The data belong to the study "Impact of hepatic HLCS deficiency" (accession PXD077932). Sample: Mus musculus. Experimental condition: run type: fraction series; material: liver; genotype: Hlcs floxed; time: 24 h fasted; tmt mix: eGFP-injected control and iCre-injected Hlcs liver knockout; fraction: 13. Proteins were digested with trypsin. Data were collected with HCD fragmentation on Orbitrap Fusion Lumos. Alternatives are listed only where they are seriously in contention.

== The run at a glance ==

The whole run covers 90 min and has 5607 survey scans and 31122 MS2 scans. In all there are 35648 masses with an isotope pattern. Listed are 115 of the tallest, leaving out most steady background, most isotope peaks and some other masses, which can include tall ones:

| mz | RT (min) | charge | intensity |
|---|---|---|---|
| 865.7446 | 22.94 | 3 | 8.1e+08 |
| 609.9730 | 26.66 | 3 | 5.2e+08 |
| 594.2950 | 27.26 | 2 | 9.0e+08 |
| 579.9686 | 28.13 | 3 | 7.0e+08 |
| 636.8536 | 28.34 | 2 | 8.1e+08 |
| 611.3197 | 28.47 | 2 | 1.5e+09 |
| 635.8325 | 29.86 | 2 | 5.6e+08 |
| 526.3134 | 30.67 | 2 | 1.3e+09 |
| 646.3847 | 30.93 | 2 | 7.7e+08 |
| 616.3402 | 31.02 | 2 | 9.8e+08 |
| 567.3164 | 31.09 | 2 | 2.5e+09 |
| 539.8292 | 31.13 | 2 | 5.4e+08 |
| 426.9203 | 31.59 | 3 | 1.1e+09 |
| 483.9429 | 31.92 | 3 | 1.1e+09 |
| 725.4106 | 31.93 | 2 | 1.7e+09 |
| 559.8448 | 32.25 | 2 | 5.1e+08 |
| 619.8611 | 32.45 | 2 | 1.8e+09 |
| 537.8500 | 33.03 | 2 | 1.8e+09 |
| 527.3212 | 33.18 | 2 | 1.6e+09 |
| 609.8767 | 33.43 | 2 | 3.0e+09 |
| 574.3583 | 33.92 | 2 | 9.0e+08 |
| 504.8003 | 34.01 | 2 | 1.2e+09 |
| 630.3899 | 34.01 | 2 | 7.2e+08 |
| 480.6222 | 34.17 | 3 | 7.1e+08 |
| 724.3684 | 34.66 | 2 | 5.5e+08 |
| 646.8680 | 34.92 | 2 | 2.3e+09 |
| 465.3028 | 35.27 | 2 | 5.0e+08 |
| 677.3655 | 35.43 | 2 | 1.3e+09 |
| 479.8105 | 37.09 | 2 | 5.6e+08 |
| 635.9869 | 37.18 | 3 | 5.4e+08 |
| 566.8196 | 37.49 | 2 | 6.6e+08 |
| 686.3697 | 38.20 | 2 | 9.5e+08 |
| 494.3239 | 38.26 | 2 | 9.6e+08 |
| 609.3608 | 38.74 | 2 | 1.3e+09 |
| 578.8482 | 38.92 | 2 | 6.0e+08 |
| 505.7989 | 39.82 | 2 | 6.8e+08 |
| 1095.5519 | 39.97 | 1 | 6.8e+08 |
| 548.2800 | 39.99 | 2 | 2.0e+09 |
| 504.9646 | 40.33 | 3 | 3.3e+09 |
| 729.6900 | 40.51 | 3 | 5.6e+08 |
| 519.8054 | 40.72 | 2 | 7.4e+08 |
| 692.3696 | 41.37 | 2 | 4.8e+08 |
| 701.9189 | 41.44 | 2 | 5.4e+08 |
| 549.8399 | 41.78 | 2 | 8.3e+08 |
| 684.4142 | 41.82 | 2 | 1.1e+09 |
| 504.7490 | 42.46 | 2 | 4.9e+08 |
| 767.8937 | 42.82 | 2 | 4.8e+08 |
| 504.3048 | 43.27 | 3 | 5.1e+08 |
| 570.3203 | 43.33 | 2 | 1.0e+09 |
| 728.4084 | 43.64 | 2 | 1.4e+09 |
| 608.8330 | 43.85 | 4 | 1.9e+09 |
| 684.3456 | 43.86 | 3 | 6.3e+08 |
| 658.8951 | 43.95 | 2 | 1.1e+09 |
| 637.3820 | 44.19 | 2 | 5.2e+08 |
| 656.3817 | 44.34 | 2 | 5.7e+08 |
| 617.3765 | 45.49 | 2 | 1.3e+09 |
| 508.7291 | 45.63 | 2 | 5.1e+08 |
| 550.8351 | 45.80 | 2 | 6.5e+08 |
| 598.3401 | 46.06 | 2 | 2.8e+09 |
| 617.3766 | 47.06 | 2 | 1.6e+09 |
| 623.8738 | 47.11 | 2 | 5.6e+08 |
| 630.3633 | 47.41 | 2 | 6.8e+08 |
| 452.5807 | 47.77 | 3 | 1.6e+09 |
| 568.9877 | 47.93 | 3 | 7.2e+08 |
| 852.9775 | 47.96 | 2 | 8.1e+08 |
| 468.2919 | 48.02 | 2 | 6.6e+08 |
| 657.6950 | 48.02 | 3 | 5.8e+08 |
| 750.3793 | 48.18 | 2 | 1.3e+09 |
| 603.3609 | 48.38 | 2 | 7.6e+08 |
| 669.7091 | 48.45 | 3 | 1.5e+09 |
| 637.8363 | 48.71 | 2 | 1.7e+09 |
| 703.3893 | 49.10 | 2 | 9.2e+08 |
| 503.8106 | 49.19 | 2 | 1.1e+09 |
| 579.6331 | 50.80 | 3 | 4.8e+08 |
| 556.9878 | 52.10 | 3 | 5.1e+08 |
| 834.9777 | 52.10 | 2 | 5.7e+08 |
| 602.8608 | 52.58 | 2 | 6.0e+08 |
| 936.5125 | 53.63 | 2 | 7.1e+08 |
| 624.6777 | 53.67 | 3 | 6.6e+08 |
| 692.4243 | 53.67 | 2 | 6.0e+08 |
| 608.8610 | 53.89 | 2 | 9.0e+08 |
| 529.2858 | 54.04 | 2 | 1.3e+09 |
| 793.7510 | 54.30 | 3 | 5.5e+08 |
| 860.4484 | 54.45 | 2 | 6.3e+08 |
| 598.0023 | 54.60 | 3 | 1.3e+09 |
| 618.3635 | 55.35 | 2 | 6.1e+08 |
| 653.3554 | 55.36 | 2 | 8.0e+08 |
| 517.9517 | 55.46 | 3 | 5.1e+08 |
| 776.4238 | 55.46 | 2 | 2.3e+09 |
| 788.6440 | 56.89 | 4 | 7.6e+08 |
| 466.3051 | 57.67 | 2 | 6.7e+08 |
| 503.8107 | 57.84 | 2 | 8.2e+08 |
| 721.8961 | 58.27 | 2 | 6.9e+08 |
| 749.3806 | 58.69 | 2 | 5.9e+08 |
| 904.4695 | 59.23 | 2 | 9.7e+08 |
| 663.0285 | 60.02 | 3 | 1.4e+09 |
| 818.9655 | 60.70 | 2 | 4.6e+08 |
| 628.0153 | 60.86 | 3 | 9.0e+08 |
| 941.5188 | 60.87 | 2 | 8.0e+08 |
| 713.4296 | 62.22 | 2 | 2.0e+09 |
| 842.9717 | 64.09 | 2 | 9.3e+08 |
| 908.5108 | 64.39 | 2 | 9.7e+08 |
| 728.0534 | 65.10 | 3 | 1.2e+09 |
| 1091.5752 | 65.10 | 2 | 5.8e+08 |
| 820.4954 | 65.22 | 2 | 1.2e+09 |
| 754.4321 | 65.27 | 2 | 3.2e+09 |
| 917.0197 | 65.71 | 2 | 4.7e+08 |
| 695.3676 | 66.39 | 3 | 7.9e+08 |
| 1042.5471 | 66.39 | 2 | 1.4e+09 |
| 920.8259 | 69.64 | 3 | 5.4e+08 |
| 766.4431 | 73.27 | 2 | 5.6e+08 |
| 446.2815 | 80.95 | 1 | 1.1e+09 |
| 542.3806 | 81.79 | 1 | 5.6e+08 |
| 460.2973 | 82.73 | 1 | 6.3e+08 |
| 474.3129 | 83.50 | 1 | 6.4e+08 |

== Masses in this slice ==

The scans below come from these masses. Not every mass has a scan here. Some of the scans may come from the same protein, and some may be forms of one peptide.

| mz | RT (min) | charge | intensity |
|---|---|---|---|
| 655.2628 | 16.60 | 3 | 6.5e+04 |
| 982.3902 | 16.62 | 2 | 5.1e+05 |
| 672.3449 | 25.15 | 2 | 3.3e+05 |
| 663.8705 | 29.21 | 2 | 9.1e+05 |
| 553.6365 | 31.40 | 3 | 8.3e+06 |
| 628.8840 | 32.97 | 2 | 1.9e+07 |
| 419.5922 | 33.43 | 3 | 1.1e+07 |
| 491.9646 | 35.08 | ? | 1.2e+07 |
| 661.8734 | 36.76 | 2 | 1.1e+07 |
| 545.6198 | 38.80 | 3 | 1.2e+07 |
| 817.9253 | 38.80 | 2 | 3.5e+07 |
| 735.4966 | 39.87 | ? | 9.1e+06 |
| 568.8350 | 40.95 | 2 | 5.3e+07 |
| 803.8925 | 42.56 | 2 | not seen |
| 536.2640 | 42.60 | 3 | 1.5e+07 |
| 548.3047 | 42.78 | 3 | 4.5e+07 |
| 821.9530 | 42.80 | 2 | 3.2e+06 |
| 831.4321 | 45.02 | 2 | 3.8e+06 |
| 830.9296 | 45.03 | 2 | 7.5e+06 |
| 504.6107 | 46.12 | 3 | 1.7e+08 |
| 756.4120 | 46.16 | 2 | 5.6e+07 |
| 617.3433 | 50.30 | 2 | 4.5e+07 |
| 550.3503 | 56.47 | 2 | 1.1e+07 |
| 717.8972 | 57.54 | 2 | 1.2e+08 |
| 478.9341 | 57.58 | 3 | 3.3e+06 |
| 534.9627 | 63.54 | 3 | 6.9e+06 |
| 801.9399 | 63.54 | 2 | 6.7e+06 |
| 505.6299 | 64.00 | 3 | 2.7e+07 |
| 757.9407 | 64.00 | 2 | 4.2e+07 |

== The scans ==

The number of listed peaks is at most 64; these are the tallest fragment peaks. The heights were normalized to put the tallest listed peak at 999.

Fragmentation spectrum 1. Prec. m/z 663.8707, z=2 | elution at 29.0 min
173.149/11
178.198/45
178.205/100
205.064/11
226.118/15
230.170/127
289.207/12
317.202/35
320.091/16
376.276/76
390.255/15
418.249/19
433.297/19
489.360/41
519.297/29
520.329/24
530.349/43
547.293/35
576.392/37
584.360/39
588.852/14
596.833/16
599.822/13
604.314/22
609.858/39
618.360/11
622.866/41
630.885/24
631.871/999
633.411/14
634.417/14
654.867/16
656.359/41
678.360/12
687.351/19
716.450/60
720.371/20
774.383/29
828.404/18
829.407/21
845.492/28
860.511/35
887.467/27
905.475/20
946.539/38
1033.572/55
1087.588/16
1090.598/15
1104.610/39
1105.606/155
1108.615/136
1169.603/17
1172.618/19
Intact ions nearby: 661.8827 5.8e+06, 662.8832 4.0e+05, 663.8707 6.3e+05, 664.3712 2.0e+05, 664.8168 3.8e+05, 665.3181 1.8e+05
Possible peptides: {"(tmt)-STEGM(ox)SLK(tmt)": "90%"}
Assignments: [(376.276, "y1"), (489.360, "y2"), (576.392, "y3"), (317.202, "b1"), (418.249, "b2"), (547.293, "b3"), (604.314, "b4"), (716.450, "y5-CH4SO"), (845.492, "y6-CH4SO"), (946.539, "y7-CH4SO"), (687.351, "b5-CH4SO"), (774.383, "b6-CH4SO"), (887.467, "b7-CH4SO"), (289.207, "a1"), (390.255, "a2"), (519.297, "a3"), (631.871, "precursor-CH4SO(2+)"), (654.867, "precursor-H2O(2+)"), (230.170, "cleaved tag")]

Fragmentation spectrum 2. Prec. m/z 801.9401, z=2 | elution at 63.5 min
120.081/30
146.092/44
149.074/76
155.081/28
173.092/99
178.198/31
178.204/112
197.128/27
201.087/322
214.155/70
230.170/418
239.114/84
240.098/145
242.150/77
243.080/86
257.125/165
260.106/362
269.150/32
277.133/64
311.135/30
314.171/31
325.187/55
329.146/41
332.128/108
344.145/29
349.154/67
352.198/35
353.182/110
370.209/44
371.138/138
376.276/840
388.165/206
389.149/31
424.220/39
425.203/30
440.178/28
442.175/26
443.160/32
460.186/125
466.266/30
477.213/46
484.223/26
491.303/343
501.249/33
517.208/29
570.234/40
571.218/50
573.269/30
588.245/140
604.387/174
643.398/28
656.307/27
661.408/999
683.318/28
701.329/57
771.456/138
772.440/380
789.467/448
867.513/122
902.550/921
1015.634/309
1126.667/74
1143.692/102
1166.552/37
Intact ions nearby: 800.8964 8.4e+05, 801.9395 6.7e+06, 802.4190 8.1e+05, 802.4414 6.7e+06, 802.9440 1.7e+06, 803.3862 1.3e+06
Possible peptides: {"AEMQQILQGLDK(tmt)": "99%"}
Assignments: [(376.276, "y1"), (491.303, "y2"), (604.387, "y3"), (661.408, "y4"), (789.467, "y5"), (902.550, "y6"), (1015.634, "y7"), (1143.692, "y8"), (201.087, "b2"), (332.128, "b3"), (460.186, "b4"), (588.245, "b5"), (701.329, "b6"), (643.398, "y4-H2O"), (771.456, "y5-H2O"), (772.440, "y5-NH3"), (1126.667, "y8-NH3"), (442.175, "b4-H2O"), (443.160, "b4-NH3"), (570.234, "b5-H2O"), (571.218, "b5-NH3"), (683.318, "b6-H2O"), (173.092, "a2"), (214.155, "internal-QI-CO"), (242.150, "internal-QI"), (257.125, "internal-QQ"), (260.106, "internal-MQ"), (370.209, "internal-QQI"), (371.138, "internal-EMQ-H2O"), (388.165, "internal-MQQ"), (389.149, "internal-EMQ"), (501.249, "internal-MQQI"), (517.208, "internal-EMQQ"), (230.170, "cleaved tag")]

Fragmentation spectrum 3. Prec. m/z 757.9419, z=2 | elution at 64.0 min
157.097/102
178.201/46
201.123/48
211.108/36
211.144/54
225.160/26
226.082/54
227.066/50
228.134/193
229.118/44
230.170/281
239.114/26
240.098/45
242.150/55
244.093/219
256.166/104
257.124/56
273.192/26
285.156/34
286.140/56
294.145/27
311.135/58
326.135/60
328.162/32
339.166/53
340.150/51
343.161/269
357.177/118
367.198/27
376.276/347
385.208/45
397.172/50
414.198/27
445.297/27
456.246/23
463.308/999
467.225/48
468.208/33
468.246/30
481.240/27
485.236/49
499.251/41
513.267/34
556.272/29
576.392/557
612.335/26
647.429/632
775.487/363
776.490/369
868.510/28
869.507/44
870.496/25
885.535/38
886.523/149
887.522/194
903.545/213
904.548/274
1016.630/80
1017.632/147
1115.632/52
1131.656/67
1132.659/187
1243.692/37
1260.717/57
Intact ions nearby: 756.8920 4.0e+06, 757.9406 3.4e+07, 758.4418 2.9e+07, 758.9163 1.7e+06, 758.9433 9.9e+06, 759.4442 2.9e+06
Possible peptides: {"GVVQDLQQAISK(tmt)": "99%"}
Assignments: [(376.276, "y1"), (463.308, "y2"), (576.392, "y3"), (647.429, "y4"), (775.487, "y5"), (903.545, "y6"), (1016.630, "y7"), (1131.656, "y8"), (157.097, "b2"), (256.166, "b3"), (499.251, "b5"), (612.335, "b6"), (445.297, "y2-H2O"), (885.535, "y6-H2O"), (886.523, "y6-NH3"), (367.198, "b4-NH3"), (481.240, "b5-H2O"), (201.123, "internal-IS"), (228.134, "internal-VQ"), (229.118, "internal-DL"), (242.150, "internal-LQ"), (244.093, "internal-QD"), (257.124, "internal-QQ"), (328.162, "internal-QQA"), (343.161, "internal-VQD"), (357.177, "internal-QDL"), (456.246, "internal-VQDL"), (485.236, "internal-QDLQ"), (230.170, "cleaved tag")]

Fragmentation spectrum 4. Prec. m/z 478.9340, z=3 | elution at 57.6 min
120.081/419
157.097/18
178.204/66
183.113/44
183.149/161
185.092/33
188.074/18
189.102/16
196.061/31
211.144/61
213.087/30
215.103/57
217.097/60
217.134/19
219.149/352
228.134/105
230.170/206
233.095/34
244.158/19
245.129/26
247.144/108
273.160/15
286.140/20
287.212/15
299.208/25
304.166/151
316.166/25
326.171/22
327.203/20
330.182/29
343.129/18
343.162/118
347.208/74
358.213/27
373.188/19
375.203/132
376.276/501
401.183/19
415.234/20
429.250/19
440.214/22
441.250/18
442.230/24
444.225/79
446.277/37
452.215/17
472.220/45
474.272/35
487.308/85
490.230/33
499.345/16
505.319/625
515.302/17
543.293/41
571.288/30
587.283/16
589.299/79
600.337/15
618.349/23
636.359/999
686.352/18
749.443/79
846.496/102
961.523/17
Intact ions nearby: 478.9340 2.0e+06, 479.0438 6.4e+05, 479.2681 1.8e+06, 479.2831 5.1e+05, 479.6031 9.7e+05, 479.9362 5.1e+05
Possible peptides: {"FVGAVDPIMEK(tmt)": "99%"}
Assignments: [(376.276, "y1"), (505.319, "y2"), (636.359, "y3"), (749.443, "y4"), (846.496, "y5"), (961.523, "y6"), (247.144, "b2"), (304.166, "b3"), (375.203, "b4"), (474.272, "b5"), (589.299, "b6"), (686.352, "b7"), (487.308, "y2-H2O"), (244.158, "y2-H2O(2+)"), (618.349, "y3-H2O"), (415.234, "y5-NH3(2+)"), (571.288, "b6-H2O"), (219.149, "a2"), (347.208, "a4"), (446.277, "a5"), (157.097, "internal-VG"), (183.149, "internal-PI-CO"), (185.092, "internal-DP-CO"), (211.144, "internal-PI"), (213.087, "internal-DP"), (215.103, "internal-VD"), (228.134, "internal-VGA"), (286.140, "internal-AVD"), (326.171, "internal-DPI"), (327.203, "internal-VGAV"), (343.162, "internal-GAVD"), (120.081, "F immonium"), (230.170, "cleaved tag")]

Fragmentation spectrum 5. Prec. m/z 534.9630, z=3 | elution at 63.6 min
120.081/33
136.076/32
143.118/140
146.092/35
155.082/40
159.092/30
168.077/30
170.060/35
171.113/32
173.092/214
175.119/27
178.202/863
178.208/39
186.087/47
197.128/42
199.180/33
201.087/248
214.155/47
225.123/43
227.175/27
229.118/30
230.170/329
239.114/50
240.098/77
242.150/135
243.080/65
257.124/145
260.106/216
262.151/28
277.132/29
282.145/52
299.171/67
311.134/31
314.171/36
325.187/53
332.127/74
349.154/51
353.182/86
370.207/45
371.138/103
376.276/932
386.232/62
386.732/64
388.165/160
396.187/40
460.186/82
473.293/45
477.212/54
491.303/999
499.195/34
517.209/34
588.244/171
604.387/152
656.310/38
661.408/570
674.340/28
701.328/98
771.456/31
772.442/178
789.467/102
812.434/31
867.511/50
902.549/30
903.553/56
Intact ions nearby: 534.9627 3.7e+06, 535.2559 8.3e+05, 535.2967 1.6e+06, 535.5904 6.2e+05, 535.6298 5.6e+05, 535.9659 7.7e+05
Same neutral mass as scan 2, at another charge and at about the same time. The peaks in common include scan 2's b5, b6, y1, y2, y3, y4, y5 and y6.
Possible peptides: {"AEMQQILQGLDK(tmt)": "99%"}
Assignments: [(376.276, "y1"), (491.303, "y2"), (604.387, "y3"), (661.408, "y4"), (789.467, "y5"), (902.549, "y6"), (201.087, "b2"), (332.127, "b3"), (460.186, "b4"), (588.244, "b5"), (701.328, "b6"), (473.293, "y2-H2O"), (771.456, "y5-H2O"), (772.442, "y5-NH3"), (386.232, "y5-H2O(2+)"), (173.092, "a2"), (143.118, "internal-GL-CO"), (171.113, "internal-GL"), (186.087, "internal-QG"), (199.180, "internal-IL-CO"), (214.155, "internal-QI-CO"), (227.175, "internal-IL"), (229.118, "internal-LD"), (242.150, "internal-QI"), (257.124, "internal-QQ"), (260.106, "internal-MQ"), (299.171, "internal-LQG"), (370.207, "internal-QQI"), (388.165, "internal-MQQ"), (517.209, "internal-EMQQ"), (230.170, "cleaved tag")]

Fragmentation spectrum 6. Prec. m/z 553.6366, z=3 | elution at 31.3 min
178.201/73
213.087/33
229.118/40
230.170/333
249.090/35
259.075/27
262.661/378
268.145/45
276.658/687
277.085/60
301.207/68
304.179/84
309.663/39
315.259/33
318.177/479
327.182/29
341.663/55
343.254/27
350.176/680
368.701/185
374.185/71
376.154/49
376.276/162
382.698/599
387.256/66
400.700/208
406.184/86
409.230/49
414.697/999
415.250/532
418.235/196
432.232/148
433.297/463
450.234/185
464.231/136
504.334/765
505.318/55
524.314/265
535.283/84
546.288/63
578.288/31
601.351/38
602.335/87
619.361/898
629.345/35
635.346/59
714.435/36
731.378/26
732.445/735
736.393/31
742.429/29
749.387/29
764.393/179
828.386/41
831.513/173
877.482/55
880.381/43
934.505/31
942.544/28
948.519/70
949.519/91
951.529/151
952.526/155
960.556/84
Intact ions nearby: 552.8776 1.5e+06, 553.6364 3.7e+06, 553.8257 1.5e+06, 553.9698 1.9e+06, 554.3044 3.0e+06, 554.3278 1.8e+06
Possible peptides: {"(tmt)-ANHM(ox)EVLDAGK(tmt)": "99%"}
Assignments: [(376.276, "y1"), (433.297, "y2"), (504.334, "y3"), (619.361, "y4"), (732.445, "y5"), (831.513, "y6"), (960.556, "y7"), (301.207, "b1"), (415.250, "b2"), (276.658, "b3(2+)"), (350.176, "b4(2+)"), (828.386, "b5"), (414.697, "b5(2+)"), (464.231, "b6(2+)"), (578.288, "b8(2+)"), (601.351, "y4-H2O"), (602.335, "y4-NH3"), (714.435, "y5-H2O"), (942.544, "y7-H2O"), (535.283, "b3-NH3"), (268.145, "b3-NH3(2+)"), (635.346, "b4-CH4SO"), (341.663, "b4-NH3(2+)"), (764.393, "b5-CH4SO"), (406.184, "b5-NH3(2+)"), (387.256, "a2"), (524.314, "a3"), (229.118, "internal-EV"), (249.090, "internal-M(ox)E-CO"), (259.075, "internal-M(ox)E-H2O"), (277.085, "internal-M(ox)E"), (376.154, "internal-M(ox)EV"), (230.170, "cleaved tag")]

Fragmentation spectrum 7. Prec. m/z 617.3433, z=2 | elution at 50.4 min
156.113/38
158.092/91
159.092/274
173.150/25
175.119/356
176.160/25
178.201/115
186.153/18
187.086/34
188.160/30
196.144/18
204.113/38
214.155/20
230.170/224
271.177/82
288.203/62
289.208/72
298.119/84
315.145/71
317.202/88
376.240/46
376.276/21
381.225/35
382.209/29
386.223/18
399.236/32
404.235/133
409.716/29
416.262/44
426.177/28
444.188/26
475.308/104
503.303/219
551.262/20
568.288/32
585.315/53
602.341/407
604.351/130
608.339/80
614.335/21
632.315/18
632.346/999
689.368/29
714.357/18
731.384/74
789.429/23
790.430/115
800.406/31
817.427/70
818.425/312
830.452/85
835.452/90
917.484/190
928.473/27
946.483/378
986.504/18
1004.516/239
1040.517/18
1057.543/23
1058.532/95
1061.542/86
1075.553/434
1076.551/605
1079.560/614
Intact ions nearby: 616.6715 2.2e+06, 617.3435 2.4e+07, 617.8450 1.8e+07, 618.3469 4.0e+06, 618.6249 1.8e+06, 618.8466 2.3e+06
Possible peptides: {"(tmt)-SSVEWQIR": "99%"}
Assignments: [(175.119, "y1"), (288.203, "y2"), (416.262, "y3"), (602.341, "y4"), (731.384, "y5"), (830.452, "y6"), (917.484, "y7"), (317.202, "b1"), (404.235, "b2"), (503.303, "b3"), (632.346, "b4"), (818.425, "b5"), (946.483, "b6"), (158.092, "y1-NH3"), (271.177, "y2-NH3"), (399.236, "y3-NH3"), (585.315, "y4-NH3"), (714.357, "y5-NH3"), (386.223, "b2-H2O"), (614.335, "b4-H2O"), (928.473, "b6-H2O"), (289.208, "a1"), (376.240, "a2"), (475.308, "a3"), (604.351, "a4"), (790.430, "a5"), (608.339, "precursor-H2O(2+)"), (315.145, "internal-WQ"), (426.177, "internal-EWQ-H2O"), (444.188, "internal-EWQ"), (159.092, "W immonium"), (230.170, "cleaved tag")]

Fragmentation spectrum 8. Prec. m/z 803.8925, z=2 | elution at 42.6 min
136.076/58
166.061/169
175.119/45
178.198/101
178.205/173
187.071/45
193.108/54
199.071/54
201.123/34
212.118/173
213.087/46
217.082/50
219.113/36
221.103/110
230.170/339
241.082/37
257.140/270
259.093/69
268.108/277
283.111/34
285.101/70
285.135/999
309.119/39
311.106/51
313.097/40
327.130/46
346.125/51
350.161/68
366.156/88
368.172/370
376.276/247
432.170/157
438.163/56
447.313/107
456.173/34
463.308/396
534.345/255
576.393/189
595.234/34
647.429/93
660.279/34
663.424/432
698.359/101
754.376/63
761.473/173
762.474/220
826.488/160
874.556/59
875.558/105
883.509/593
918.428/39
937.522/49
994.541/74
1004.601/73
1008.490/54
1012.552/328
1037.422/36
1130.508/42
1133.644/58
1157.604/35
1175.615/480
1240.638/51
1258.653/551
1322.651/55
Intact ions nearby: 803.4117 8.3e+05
Possible peptides: {"FHM(ox)YEGYSLSK(tmt)": "99%"}
Assignments: [(376.276, "y1"), (463.308, "y2"), (576.393, "y3"), (663.424, "y4"), (826.488, "y5"), (883.509, "y6"), (1012.552, "y7"), (1175.615, "y8"), (1322.651, "y9"), (285.135, "b2"), (432.170, "b3"), (595.234, "b4"), (994.541, "y7-H2O"), (1157.604, "y8-H2O"), (1258.653, "y9-CH4SO"), (368.172, "b3-CH4SO"), (660.279, "b5-CH4SO"), (257.140, "a2"), (187.071, "internal-EG"), (201.123, "internal-SL"), (283.111, "internal-M(ox)Y-CO"), (285.101, "internal-HM(ox)"), (311.106, "internal-M(ox)Y"), (136.076, "Y immonium"), (230.170, "cleaved tag")]

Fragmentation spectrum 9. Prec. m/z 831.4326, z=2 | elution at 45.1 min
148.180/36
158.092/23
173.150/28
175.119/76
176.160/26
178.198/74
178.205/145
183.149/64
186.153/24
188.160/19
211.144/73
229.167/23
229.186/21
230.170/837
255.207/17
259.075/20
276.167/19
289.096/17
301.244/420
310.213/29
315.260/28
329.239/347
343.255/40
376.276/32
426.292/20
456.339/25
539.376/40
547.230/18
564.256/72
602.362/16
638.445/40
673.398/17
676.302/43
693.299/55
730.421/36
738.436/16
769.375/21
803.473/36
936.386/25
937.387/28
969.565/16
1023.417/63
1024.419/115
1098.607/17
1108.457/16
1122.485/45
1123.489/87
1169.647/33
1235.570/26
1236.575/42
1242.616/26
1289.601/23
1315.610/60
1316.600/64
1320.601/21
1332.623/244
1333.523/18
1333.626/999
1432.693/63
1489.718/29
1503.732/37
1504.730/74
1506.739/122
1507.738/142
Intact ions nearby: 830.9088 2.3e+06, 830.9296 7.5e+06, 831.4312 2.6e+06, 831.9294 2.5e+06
Possible peptides: {"(tmt)-VPLVSNEEC(cam)QTR picked at isotope +1": "99%"}
Assignments: [(175.119, "y1"), (276.167, "y2"), (564.256, "y4"), (693.299, "y5"), (936.386, "y7"), (1023.417, "y8"), (1122.485, "y9"), (1235.570, "y10"), (1332.623, "y11"), (329.239, "b1"), (426.292, "b2"), (539.376, "b3"), (638.445, "b4"), (158.092, "y1-NH3"), (547.230, "y4-NH3"), (301.244, "a1"), (310.213, "internal-PLV"), (230.170, "cleaved tag"), (937.387, "y7 iso1"), (1024.419, "y8 iso1"), (1123.489, "y9 iso1"), (1236.575, "y10 iso1"), (1333.626, "y11 iso1")]

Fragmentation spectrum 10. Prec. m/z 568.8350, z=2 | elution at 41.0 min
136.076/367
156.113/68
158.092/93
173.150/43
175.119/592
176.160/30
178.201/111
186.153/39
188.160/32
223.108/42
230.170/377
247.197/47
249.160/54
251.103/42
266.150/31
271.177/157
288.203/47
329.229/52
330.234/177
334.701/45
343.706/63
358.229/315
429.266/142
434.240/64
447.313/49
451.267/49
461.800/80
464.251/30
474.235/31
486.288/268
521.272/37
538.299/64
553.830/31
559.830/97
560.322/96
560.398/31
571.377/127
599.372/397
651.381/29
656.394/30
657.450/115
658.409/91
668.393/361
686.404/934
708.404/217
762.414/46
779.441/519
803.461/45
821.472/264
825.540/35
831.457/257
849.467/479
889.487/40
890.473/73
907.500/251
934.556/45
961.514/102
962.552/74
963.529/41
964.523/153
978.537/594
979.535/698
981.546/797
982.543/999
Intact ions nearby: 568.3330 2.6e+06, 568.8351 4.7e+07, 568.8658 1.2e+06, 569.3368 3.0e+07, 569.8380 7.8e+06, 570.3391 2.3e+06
Possible peptides: {"(tmt)-QAGLSYIR": "99%"}
Assignments: [(175.119, "y1"), (288.203, "y2"), (451.267, "y3"), (538.299, "y4"), (651.381, "y5"), (708.404, "y6"), (779.441, "y7"), (358.229, "b1"), (429.266, "b2"), (486.288, "b3"), (599.372, "b4"), (686.404, "b5"), (849.467, "b6"), (962.552, "b7"), (158.092, "y1-NH3"), (271.177, "y2-NH3"), (434.240, "y3-NH3"), (521.272, "y4-NH3"), (762.414, "y7-NH3"), (668.393, "b5-H2O"), (831.457, "b6-H2O"), (330.234, "a1"), (571.377, "a4"), (658.409, "a5"), (821.472, "a6"), (934.556, "a7"), (559.830, "precursor-H2O(2+)"), (560.322, "precursor-NH3(2+)"), (223.108, "internal-SY-CO"), (251.103, "internal-SY"), (136.076, "Y immonium"), (230.170, "cleaved tag")]

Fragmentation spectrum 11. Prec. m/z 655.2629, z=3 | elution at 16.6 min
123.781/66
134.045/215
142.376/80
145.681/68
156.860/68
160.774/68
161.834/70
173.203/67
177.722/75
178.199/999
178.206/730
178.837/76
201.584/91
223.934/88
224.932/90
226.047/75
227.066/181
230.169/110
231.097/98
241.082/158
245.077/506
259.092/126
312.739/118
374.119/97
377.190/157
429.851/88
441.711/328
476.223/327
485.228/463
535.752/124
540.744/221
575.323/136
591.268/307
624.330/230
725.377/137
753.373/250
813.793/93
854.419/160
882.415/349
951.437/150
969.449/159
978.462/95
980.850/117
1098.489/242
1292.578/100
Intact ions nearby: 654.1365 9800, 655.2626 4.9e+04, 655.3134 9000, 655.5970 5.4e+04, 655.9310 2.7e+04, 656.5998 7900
Possible peptides: {"(tmt)-HQEEESETEEDEED": "85%", "something unlisted": "15%"}
Assignments: [(134.045, "y1"), (624.330, "b3"), (753.373, "b4"), (377.190, "b4(2+)"), (882.415, "b5"), (441.711, "b5(2+)"), (969.449, "b6"), (485.228, "b6(2+)"), (1098.489, "b7"), (245.077, "y2-H2O"), (374.119, "y3-H2O"), (951.437, "b6-H2O"), (476.223, "b6-H2O(2+)"), (540.744, "b7-H2O(2+)"), (591.268, "b8-H2O(2+)"), (725.377, "a4"), (854.419, "a5"), (231.097, "internal-ET"), (241.082, "internal-EE-H2O"), (259.092, "internal-EE"), (230.169, "cleaved tag")]

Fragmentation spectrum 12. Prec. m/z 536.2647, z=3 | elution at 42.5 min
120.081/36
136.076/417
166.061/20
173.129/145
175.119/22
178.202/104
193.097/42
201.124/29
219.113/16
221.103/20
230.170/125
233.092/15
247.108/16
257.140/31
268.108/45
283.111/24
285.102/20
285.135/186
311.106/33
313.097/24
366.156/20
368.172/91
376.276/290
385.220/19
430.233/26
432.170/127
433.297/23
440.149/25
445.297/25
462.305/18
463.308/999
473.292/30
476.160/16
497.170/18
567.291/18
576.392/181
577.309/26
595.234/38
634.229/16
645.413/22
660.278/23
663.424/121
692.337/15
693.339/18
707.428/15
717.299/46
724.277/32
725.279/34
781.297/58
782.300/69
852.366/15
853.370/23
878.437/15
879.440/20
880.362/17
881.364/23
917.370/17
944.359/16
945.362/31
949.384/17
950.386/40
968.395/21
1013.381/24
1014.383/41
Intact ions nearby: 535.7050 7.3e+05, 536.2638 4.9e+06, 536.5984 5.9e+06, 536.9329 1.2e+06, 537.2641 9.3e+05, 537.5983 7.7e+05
Same neutral mass as scan 8, in a different charge state and at about the same time. Recurring here: scan 8's b2, b3, b4, y1, y2, y3 and y4.
Possible peptides: {"FHM(ox)YEGYSLSK(tmt)": "99%"}
Assignments: [(376.276, "y1"), (463.308, "y2"), (576.392, "y3"), (663.424, "y4"), (285.135, "b2"), (432.170, "b3"), (595.234, "b4"), (724.277, "b5"), (781.297, "b6"), (944.359, "b7"), (445.297, "y2-H2O"), (645.413, "y4-H2O"), (368.172, "b3-CH4SO"), (660.278, "b5-CH4SO"), (717.299, "b6-CH4SO"), (880.362, "b7-CH4SO"), (1013.381, "b8-H2O"), (257.140, "a2"), (173.129, "internal-SL-CO"), (201.124, "internal-SL"), (283.111, "internal-M(ox)Y-CO"), (285.102, "internal-HM(ox)"), (311.106, "internal-M(ox)Y"), (440.149, "internal-M(ox)YE"), (497.170, "internal-M(ox)YEG"), (120.081, "F immonium"), (136.076, "Y immonium"), (230.170, "cleaved tag")]

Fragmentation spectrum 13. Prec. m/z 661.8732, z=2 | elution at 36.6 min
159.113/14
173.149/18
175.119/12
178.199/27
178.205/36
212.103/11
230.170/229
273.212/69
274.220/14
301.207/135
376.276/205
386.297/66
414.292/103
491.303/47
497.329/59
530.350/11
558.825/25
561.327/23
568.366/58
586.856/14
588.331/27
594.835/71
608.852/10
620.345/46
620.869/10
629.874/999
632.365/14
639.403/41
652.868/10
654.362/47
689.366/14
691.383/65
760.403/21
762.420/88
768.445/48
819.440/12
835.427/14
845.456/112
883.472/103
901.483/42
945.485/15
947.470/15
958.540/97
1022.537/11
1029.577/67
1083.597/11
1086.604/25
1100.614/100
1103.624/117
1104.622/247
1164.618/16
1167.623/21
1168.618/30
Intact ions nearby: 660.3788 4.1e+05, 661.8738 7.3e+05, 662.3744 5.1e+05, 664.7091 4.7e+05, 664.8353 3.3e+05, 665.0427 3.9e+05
Possible peptides: {"(tmt)-ALM(ox)AAEDK(tmt)": "99%"}
Assignments: [(376.276, "y1"), (491.303, "y2"), (620.345, "y3"), (691.383, "y4"), (762.420, "y5"), (1022.537, "y7"), (301.207, "b1"), (414.292, "b2"), (561.327, "b3"), (632.365, "b4"), (947.470, "b7"), (845.456, "y6-CH4SO"), (958.540, "y7-CH4SO"), (497.329, "b3-CH4SO"), (568.366, "b4-CH4SO"), (639.403, "b5-CH4SO"), (768.445, "b6-CH4SO"), (883.472, "b7-CH4SO"), (273.212, "a1"), (386.297, "a2"), (629.874, "precursor-CH4SO(2+)"), (652.868, "precursor-H2O(2+)"), (230.170, "cleaved tag")]

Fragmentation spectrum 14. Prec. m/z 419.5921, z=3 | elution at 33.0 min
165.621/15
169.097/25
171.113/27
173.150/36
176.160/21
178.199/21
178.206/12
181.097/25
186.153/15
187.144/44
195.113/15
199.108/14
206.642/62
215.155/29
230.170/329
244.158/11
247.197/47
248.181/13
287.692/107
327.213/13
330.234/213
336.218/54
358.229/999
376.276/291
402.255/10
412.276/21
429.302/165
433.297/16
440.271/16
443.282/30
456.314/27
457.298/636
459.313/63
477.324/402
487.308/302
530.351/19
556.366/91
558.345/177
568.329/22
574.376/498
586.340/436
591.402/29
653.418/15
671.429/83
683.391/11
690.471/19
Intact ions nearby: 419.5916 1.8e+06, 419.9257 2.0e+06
Possible peptides: {"(tmt)-QVEPPTK(tmt)": "99%"}
Assignments: [(376.276, "y1"), (477.324, "y2"), (574.376, "y3"), (287.692, "y3(2+)"), (671.429, "y4"), (336.218, "y4(2+)"), (358.229, "b1"), (457.298, "b2"), (586.340, "b3"), (683.391, "b4"), (459.313, "y2-H2O"), (556.366, "y3-H2O"), (653.418, "y4-H2O"), (327.213, "y4-H2O(2+)"), (440.271, "b2-NH3"), (568.329, "b3-H2O"), (330.234, "a1"), (429.302, "a2"), (558.345, "a3"), (171.113, "internal-PT-CO"), (181.097, "internal-PT-H2O"), (195.113, "internal-PP"), (199.108, "internal-PT"), (230.170, "cleaved tag")]

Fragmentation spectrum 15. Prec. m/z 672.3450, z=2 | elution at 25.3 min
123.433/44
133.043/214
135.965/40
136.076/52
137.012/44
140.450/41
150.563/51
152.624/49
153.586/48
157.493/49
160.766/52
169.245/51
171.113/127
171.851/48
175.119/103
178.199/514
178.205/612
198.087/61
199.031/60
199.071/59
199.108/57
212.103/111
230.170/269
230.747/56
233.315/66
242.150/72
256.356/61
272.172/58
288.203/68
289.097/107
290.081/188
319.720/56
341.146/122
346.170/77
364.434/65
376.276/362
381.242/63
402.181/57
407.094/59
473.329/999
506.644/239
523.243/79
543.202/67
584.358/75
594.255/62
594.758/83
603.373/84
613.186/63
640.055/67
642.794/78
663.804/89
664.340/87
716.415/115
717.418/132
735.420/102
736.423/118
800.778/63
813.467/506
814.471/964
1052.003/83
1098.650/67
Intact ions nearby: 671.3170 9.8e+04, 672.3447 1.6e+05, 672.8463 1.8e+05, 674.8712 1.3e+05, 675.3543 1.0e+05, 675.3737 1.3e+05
Possible peptides: {"IGAC(cam)EPNEPK(tmt)": "99%"}
Assignments: [(376.276, "y1"), (473.329, "y2"), (716.415, "y4"), (813.467, "y5"), (171.113, "b2"), (242.150, "b3"), (402.181, "b4"), (584.358, "y3-H2O"), (289.097, "internal-GAC(cam)"), (341.146, "internal-EPN"), (133.043, "C(cam) immonium"), (230.170, "cleaved tag")]

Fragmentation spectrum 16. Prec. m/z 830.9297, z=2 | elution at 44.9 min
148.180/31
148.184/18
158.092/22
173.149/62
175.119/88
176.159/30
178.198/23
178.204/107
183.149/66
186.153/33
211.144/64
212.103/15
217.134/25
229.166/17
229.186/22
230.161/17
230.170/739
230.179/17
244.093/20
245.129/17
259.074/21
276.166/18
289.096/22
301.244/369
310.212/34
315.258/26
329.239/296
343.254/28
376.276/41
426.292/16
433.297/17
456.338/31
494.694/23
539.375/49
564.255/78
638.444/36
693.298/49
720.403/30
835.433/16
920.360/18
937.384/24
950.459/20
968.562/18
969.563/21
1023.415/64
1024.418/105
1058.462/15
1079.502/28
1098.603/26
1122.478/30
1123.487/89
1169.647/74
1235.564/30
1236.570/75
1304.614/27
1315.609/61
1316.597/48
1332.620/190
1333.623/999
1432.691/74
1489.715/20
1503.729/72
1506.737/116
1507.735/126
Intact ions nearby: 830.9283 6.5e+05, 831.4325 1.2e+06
Possible peptides: {"(tmt)-VPLVSNEEC(cam)QTR": "99%"}
Assignments: [(175.119, "y1"), (276.166, "y2"), (564.255, "y4"), (693.298, "y5"), (1023.415, "y8"), (1122.478, "y9"), (1235.564, "y10"), (1332.620, "y11"), (329.239, "b1"), (426.292, "b2"), (539.375, "b3"), (638.444, "b4"), (968.562, "b7"), (158.092, "y1-NH3"), (301.244, "a1"), (310.212, "internal-PLV"), (230.170, "cleaved tag"), (969.563, "b7 iso1")]

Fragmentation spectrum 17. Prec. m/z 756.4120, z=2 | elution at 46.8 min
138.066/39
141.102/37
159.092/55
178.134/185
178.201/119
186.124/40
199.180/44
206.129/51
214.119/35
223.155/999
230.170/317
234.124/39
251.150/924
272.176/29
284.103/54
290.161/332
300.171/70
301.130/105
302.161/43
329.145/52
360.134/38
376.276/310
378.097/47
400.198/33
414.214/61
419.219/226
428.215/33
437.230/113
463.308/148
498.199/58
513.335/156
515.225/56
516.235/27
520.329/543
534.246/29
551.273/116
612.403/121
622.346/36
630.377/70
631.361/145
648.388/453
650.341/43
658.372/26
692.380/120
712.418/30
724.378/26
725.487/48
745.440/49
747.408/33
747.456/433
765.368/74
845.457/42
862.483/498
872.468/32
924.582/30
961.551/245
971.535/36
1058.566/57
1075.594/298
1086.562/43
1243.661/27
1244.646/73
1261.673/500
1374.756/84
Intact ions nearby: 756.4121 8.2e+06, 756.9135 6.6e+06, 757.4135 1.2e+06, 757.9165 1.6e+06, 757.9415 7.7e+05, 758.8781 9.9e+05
Possible peptides: {"HLWNVDVQGSK(tmt)": "99%"}
Assignments: [(376.276, "y1"), (463.308, "y2"), (520.329, "y3"), (648.388, "y4"), (747.456, "y5"), (862.483, "y6"), (961.551, "y7"), (1075.594, "y8"), (1261.673, "y9"), (1374.756, "y10"), (251.150, "b2"), (437.230, "b3"), (551.273, "b4"), (650.341, "b5"), (765.368, "b6"), (630.377, "y4-H2O"), (631.361, "y4-NH3"), (845.457, "y6-NH3"), (1058.566, "y8-NH3"), (1243.661, "y9-H2O"), (1244.646, "y9-NH3"), (419.219, "b3-H2O"), (534.246, "b4-NH3"), (223.155, "a2"), (622.346, "a5"), (747.408, "precursor-H2O(2+)"), (186.124, "internal-NV-CO"), (214.119, "internal-NV"), (272.176, "internal-LW-CO"), (300.171, "internal-LW"), (301.130, "internal-WN"), (329.145, "internal-NVD"), (400.198, "internal-WNV"), (414.214, "internal-LWN"), (428.215, "internal-NVDV"), (515.225, "internal-WNVD"), (159.092, "W immonium"), (230.170, "cleaved tag")]

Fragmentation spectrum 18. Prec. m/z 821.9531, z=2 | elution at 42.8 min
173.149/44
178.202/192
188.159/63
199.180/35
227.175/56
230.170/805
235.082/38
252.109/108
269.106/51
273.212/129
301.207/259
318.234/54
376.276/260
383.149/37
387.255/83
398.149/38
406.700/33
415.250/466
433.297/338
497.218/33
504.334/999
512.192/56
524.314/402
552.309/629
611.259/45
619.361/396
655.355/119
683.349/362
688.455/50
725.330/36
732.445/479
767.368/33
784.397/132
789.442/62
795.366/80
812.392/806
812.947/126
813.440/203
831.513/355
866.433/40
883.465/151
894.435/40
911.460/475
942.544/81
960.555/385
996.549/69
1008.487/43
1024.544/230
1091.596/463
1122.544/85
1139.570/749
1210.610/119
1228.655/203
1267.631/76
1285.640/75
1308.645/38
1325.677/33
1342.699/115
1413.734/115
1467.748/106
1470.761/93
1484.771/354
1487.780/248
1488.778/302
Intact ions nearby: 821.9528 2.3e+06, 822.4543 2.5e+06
Against scan 6, this peptide measures about 16.00 Da lighter. Shared peaks include that scan's b2, y1, y2, y3, y4, y5, y6 and y7. Moved by the same mass, divided by the ion's charge: that scan's b5 to 812.392, b5(2+) to 406.700.
Possible peptides: {"(tmt)-ANHMEVLDAGK(tmt)": "99%"}
Assignments: [(376.276, "y1"), (433.297, "y2"), (504.334, "y3"), (619.361, "y4"), (732.445, "y5"), (831.513, "y6"), (960.555, "y7"), (1091.596, "y8"), (1228.655, "y9"), (1342.699, "y10"), (301.207, "b1"), (415.250, "b2"), (552.309, "b3"), (683.349, "b4"), (812.392, "b5"), (406.700, "b5(2+)"), (911.460, "b6"), (1024.544, "b7"), (1139.570, "b8"), (1210.610, "b9"), (1267.631, "b10"), (942.544, "y7-H2O"), (1325.677, "y10-NH3"), (795.366, "b5-NH3"), (894.435, "b6-NH3"), (1122.544, "b8-NH3"), (273.212, "a1"), (387.255, "a2"), (524.314, "a3"), (655.355, "a4"), (784.397, "a5"), (883.465, "a6"), (996.549, "a7"), (812.947, "precursor-H2O(2+)"), (813.440, "precursor-NH3(2+)"), (252.109, "internal-NH"), (269.106, "internal-HM"), (383.149, "internal-NHM"), (398.149, "internal-HME"), (497.218, "internal-HMEV"), (512.192, "internal-NHME"), (230.170, "cleaved tag")]

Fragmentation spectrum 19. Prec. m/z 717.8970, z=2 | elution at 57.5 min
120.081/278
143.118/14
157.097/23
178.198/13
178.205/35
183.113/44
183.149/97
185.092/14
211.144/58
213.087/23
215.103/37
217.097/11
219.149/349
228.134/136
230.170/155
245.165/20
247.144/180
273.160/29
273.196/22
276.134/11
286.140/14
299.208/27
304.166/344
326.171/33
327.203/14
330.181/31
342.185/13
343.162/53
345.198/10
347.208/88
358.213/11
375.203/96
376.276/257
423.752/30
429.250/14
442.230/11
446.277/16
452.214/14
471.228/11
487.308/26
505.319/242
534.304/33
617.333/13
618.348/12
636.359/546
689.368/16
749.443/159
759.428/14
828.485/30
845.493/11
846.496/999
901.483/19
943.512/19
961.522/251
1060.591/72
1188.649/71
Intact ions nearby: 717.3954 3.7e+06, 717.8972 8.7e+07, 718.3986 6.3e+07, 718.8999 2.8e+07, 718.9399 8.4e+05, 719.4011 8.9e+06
Same neutral mass as scan 4, in a different charge state and at about the same time. Shared peaks include scan 4's b3, b4, y1, y2, y3, y4, y5 and y6.
Possible peptides: {"FVGAVDPIMEK(tmt)": "99%"}
Assignments: [(376.276, "y1"), (505.319, "y2"), (636.359, "y3"), (749.443, "y4"), (846.496, "y5"), (423.752, "y5(2+)"), (961.522, "y6"), (1060.591, "y7"), (1188.649, "y9"), (247.144, "b2"), (304.166, "b3"), (375.203, "b4"), (487.308, "y2-H2O"), (618.348, "y3-H2O"), (828.485, "y5-H2O"), (943.512, "y6-H2O"), (219.149, "a2"), (347.208, "a4"), (157.097, "internal-VG"), (183.149, "internal-PI-CO"), (185.092, "internal-DP-CO"), (211.144, "internal-PI"), (213.087, "internal-DP"), (215.103, "internal-VD"), (228.134, "internal-VGA"), (286.140, "internal-AVD"), (326.171, "internal-DPI"), (327.203, "internal-VGAV"), (342.185, "internal-PIM"), (343.162, "internal-GAVD"), (471.228, "internal-PIME"), (120.081, "F immonium"), (230.170, "cleaved tag")]

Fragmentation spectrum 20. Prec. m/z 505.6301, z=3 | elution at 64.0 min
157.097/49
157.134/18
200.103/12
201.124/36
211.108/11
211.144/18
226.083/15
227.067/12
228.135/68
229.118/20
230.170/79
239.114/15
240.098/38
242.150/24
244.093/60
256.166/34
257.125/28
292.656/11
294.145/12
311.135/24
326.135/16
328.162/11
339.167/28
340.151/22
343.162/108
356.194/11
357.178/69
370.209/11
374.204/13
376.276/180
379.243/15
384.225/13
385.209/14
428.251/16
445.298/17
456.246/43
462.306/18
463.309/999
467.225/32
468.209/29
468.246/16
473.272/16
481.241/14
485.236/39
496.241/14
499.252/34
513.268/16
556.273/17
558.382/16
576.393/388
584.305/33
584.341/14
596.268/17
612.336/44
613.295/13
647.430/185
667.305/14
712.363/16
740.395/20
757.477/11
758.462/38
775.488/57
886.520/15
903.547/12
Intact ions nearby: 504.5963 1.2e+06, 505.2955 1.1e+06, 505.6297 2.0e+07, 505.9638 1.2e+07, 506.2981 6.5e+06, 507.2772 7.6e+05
The same neutral mass as scan 3, at another charge and at about the same time. Recurring here: scan 3's b5, b6, y1, y2, y3, y4, y5 and y6.
Possible peptides: {"GVVQDLQQAISK(tmt)": "99%"}
Assignments: [(376.276, "y1"), (463.309, "y2"), (576.393, "y3"), (647.430, "y4"), (775.488, "y5"), (903.547, "y6"), (157.097, "b2"), (256.166, "b3"), (384.225, "b4"), (499.252, "b5"), (612.336, "b6"), (740.395, "b7"), (445.298, "y2-H2O"), (558.382, "y3-H2O"), (757.477, "y5-H2O"), (758.462, "y5-NH3"), (379.243, "y5-H2O(2+)"), (886.520, "y6-NH3"), (481.241, "b5-H2O"), (584.341, "a6"), (200.103, "internal-QA"), (201.124, "internal-IS"), (228.135, "internal-VQ"), (229.118, "internal-DL"), (242.150, "internal-LQ"), (244.093, "internal-QD"), (257.125, "internal-QQ"), (328.162, "internal-QQA"), (343.162, "internal-VQD"), (357.178, "internal-QDL"), (370.209, "internal-LQQ"), (456.246, "internal-VQDL"), (485.236, "internal-QDLQ"), (230.170, "cleaved tag")]

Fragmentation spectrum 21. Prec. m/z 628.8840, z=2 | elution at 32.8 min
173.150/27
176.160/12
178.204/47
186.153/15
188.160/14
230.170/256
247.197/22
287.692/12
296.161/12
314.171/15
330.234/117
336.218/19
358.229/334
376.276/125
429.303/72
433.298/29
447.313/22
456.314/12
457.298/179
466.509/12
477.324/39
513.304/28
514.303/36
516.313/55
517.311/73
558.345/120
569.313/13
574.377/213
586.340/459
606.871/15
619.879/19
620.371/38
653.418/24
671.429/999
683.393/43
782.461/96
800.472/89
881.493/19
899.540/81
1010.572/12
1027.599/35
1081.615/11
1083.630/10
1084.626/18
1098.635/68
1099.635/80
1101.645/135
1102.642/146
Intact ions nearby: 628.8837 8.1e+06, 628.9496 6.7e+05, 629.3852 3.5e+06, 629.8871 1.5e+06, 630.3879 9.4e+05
The same neutral mass as scan 14, in a different charge state and at about the same time. Recurring here: scan 14's b2, b3, b4, y1, y2, y3, y4 and y4(2+).
Possible peptides: {"(tmt)-QVEPPTK(tmt)": "99%"}
Assignments: [(376.276, "y1"), (477.324, "y2"), (574.377, "y3"), (671.429, "y4"), (336.218, "y4(2+)"), (800.472, "y5"), (899.540, "y6"), (358.229, "b1"), (457.298, "b2"), (586.340, "b3"), (683.393, "b4"), (881.493, "b6"), (653.418, "y4-H2O"), (782.461, "y5-H2O"), (569.313, "b3-NH3"), (330.234, "a1"), (429.303, "a2"), (558.345, "a3"), (619.879, "precursor-H2O(2+)"), (620.371, "precursor-NH3(2+)"), (296.161, "internal-PPT"), (230.170, "cleaved tag")]

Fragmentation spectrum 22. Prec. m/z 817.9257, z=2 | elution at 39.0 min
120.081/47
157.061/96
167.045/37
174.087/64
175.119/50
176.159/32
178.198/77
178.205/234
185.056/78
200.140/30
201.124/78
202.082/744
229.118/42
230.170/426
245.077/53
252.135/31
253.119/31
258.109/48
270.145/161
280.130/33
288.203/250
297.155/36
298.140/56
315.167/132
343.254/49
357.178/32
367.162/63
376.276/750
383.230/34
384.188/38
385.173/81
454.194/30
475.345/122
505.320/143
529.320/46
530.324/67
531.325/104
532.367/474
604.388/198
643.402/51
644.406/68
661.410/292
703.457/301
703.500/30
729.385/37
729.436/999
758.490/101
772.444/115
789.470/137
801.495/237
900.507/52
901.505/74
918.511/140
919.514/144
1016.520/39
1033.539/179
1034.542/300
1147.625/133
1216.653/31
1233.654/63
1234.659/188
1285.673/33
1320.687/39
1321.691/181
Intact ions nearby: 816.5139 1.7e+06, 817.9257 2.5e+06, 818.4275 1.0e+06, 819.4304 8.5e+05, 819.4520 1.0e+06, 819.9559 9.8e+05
Possible peptides: {"SNISSLDEQEGVK(tmt)": "99%"}
Assignments: [(376.276, "y1"), (475.345, "y2"), (532.367, "y3"), (661.410, "y4"), (789.470, "y5"), (918.511, "y6"), (1033.539, "y7"), (1233.654, "y9"), (1320.687, "y10"), (202.082, "b2"), (315.167, "b3"), (643.402, "y4-H2O"), (772.444, "y5-NH3"), (900.507, "y6-H2O"), (1016.520, "y7-NH3"), (185.056, "b2-NH3"), (297.155, "b3-H2O"), (298.140, "b3-NH3"), (384.188, "b4-H2O"), (385.173, "b4-NH3"), (174.087, "a2"), (201.124, "internal-IS"), (229.118, "internal-LD"), (245.077, "internal-DE"), (258.109, "internal-EQ"), (230.170, "cleaved tag"), (919.514, "y6 iso1")]

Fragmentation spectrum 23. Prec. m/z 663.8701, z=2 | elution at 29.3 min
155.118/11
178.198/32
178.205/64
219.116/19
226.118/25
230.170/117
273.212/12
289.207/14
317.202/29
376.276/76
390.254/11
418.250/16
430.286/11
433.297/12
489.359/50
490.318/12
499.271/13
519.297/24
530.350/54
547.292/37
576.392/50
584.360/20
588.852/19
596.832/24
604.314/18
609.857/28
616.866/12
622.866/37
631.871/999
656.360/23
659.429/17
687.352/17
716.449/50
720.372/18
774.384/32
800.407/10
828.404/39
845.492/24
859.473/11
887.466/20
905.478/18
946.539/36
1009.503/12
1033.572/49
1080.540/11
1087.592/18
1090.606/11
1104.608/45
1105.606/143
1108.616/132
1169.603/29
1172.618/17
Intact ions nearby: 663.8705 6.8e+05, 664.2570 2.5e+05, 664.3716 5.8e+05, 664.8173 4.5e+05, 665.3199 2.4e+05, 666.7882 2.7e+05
The same precursor as scan 1 and at about the same time. Recurring here: that scan's b1, b2, b3, b4, y1, y2 and y3.
Possible peptides: {"(tmt)-STEGM(ox)SLK(tmt)": "90%"}
Assignments: [(376.276, "y1"), (489.359, "y2"), (576.392, "y3"), (317.202, "b1"), (418.250, "b2"), (547.292, "b3"), (604.314, "b4"), (659.429, "y4-CH4SO"), (716.449, "y5-CH4SO"), (845.492, "y6-CH4SO"), (946.539, "y7-CH4SO"), (687.352, "b5-CH4SO"), (774.384, "b6-CH4SO"), (887.466, "b7-CH4SO"), (289.207, "a1"), (390.254, "a2"), (519.297, "a3"), (631.871, "precursor-CH4SO(2+)"), (230.170, "cleaved tag")]

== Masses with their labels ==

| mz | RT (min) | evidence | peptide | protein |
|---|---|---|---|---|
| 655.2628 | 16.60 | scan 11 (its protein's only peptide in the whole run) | (tmt)-HQEEESETEEDEED | FLG2 of Homo sapiens, a contaminant (rests on one peptide) |
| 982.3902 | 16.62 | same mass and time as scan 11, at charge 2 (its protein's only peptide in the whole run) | (tmt)-HQEEESETEEDEED | FLG2 of Homo sapiens, a contaminant (rests on one peptide) |
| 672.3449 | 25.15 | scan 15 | IGAC(cam)EPNEPK(tmt) | Dhx29 |
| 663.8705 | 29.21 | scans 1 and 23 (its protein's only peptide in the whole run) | (tmt)-STEGM(ox)SLK(tmt) | Slc66a2 (rests on one peptide) |
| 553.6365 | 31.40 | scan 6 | (tmt)-ANHM(ox)EVLDAGK(tmt) | Pnp |
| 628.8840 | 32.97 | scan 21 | (tmt)-QVEPPTK(tmt) | Eef1d |
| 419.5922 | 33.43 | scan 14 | (tmt)-QVEPPTK(tmt) | Eef1d |
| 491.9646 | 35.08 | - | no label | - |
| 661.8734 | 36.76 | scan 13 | (tmt)-ALM(ox)AAEDK(tmt) | a variant or close relative of Tpm3 |
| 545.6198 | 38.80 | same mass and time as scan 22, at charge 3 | SNISSLDEQEGVK(tmt) | Ggct |
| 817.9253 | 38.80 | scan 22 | SNISSLDEQEGVK(tmt) | Ggct |
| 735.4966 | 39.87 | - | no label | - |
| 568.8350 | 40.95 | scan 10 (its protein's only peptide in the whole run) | (tmt)-QAGLSYIR | Atp5f1e (rests on one peptide) |
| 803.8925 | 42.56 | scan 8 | FHM(ox)YEGYSLSK(tmt) | Pnp |
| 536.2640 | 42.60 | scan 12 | FHM(ox)YEGYSLSK(tmt) | Pnp |
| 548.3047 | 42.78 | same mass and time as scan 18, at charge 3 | (tmt)-ANHMEVLDAGK(tmt) | Pnp |
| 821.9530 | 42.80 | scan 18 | (tmt)-ANHMEVLDAGK(tmt) | Pnp |
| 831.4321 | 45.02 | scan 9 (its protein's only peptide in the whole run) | (tmt)-VPLVSNEEC(cam)QTR picked at isotope +1 | F11 (rests on one peptide) |
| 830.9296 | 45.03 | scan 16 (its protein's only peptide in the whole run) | (tmt)-VPLVSNEEC(cam)QTR | F11 (rests on one peptide) |
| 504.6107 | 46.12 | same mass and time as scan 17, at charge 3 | HLWNVDVQGSK(tmt) | Asl |
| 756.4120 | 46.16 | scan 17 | HLWNVDVQGSK(tmt) | Asl |
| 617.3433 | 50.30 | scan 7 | (tmt)-SSVEWQIR | Asl |
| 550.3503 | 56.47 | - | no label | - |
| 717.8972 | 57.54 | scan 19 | FVGAVDPIMEK(tmt) | Asl |
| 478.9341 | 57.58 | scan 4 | FVGAVDPIMEK(tmt) | Asl |
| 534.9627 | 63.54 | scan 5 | AEMQQILQGLDK(tmt) | Asl |
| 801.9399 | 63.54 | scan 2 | AEMQQILQGLDK(tmt) | Asl |
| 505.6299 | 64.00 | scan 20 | GVVQDLQQAISK(tmt) | Eef1d |
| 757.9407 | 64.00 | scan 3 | GVVQDLQQAISK(tmt) | Eef1d |

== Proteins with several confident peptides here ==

- Scans 2, 4, 5, 7, 17 and 19: 4 peptides of Argininosuccinate lyase (Asl, Q91YI0). These scans cover residues 13-23, 33-43, 58-69 and 446-453 of its 464 residues.
- Scans 3, 14, 20 and 21: 2 peptides of Elongation factor 1-delta (Eef1d, P57776). These scans cover residues 96-107 and 137-143 of its 281 residues.
- Scans 6, 8, 12 and 18: 2 peptides of Purine nucleoside phosphorylase (Pnp, P23492). These scans cover residues 85-95 and 255-265 of its 289 residues.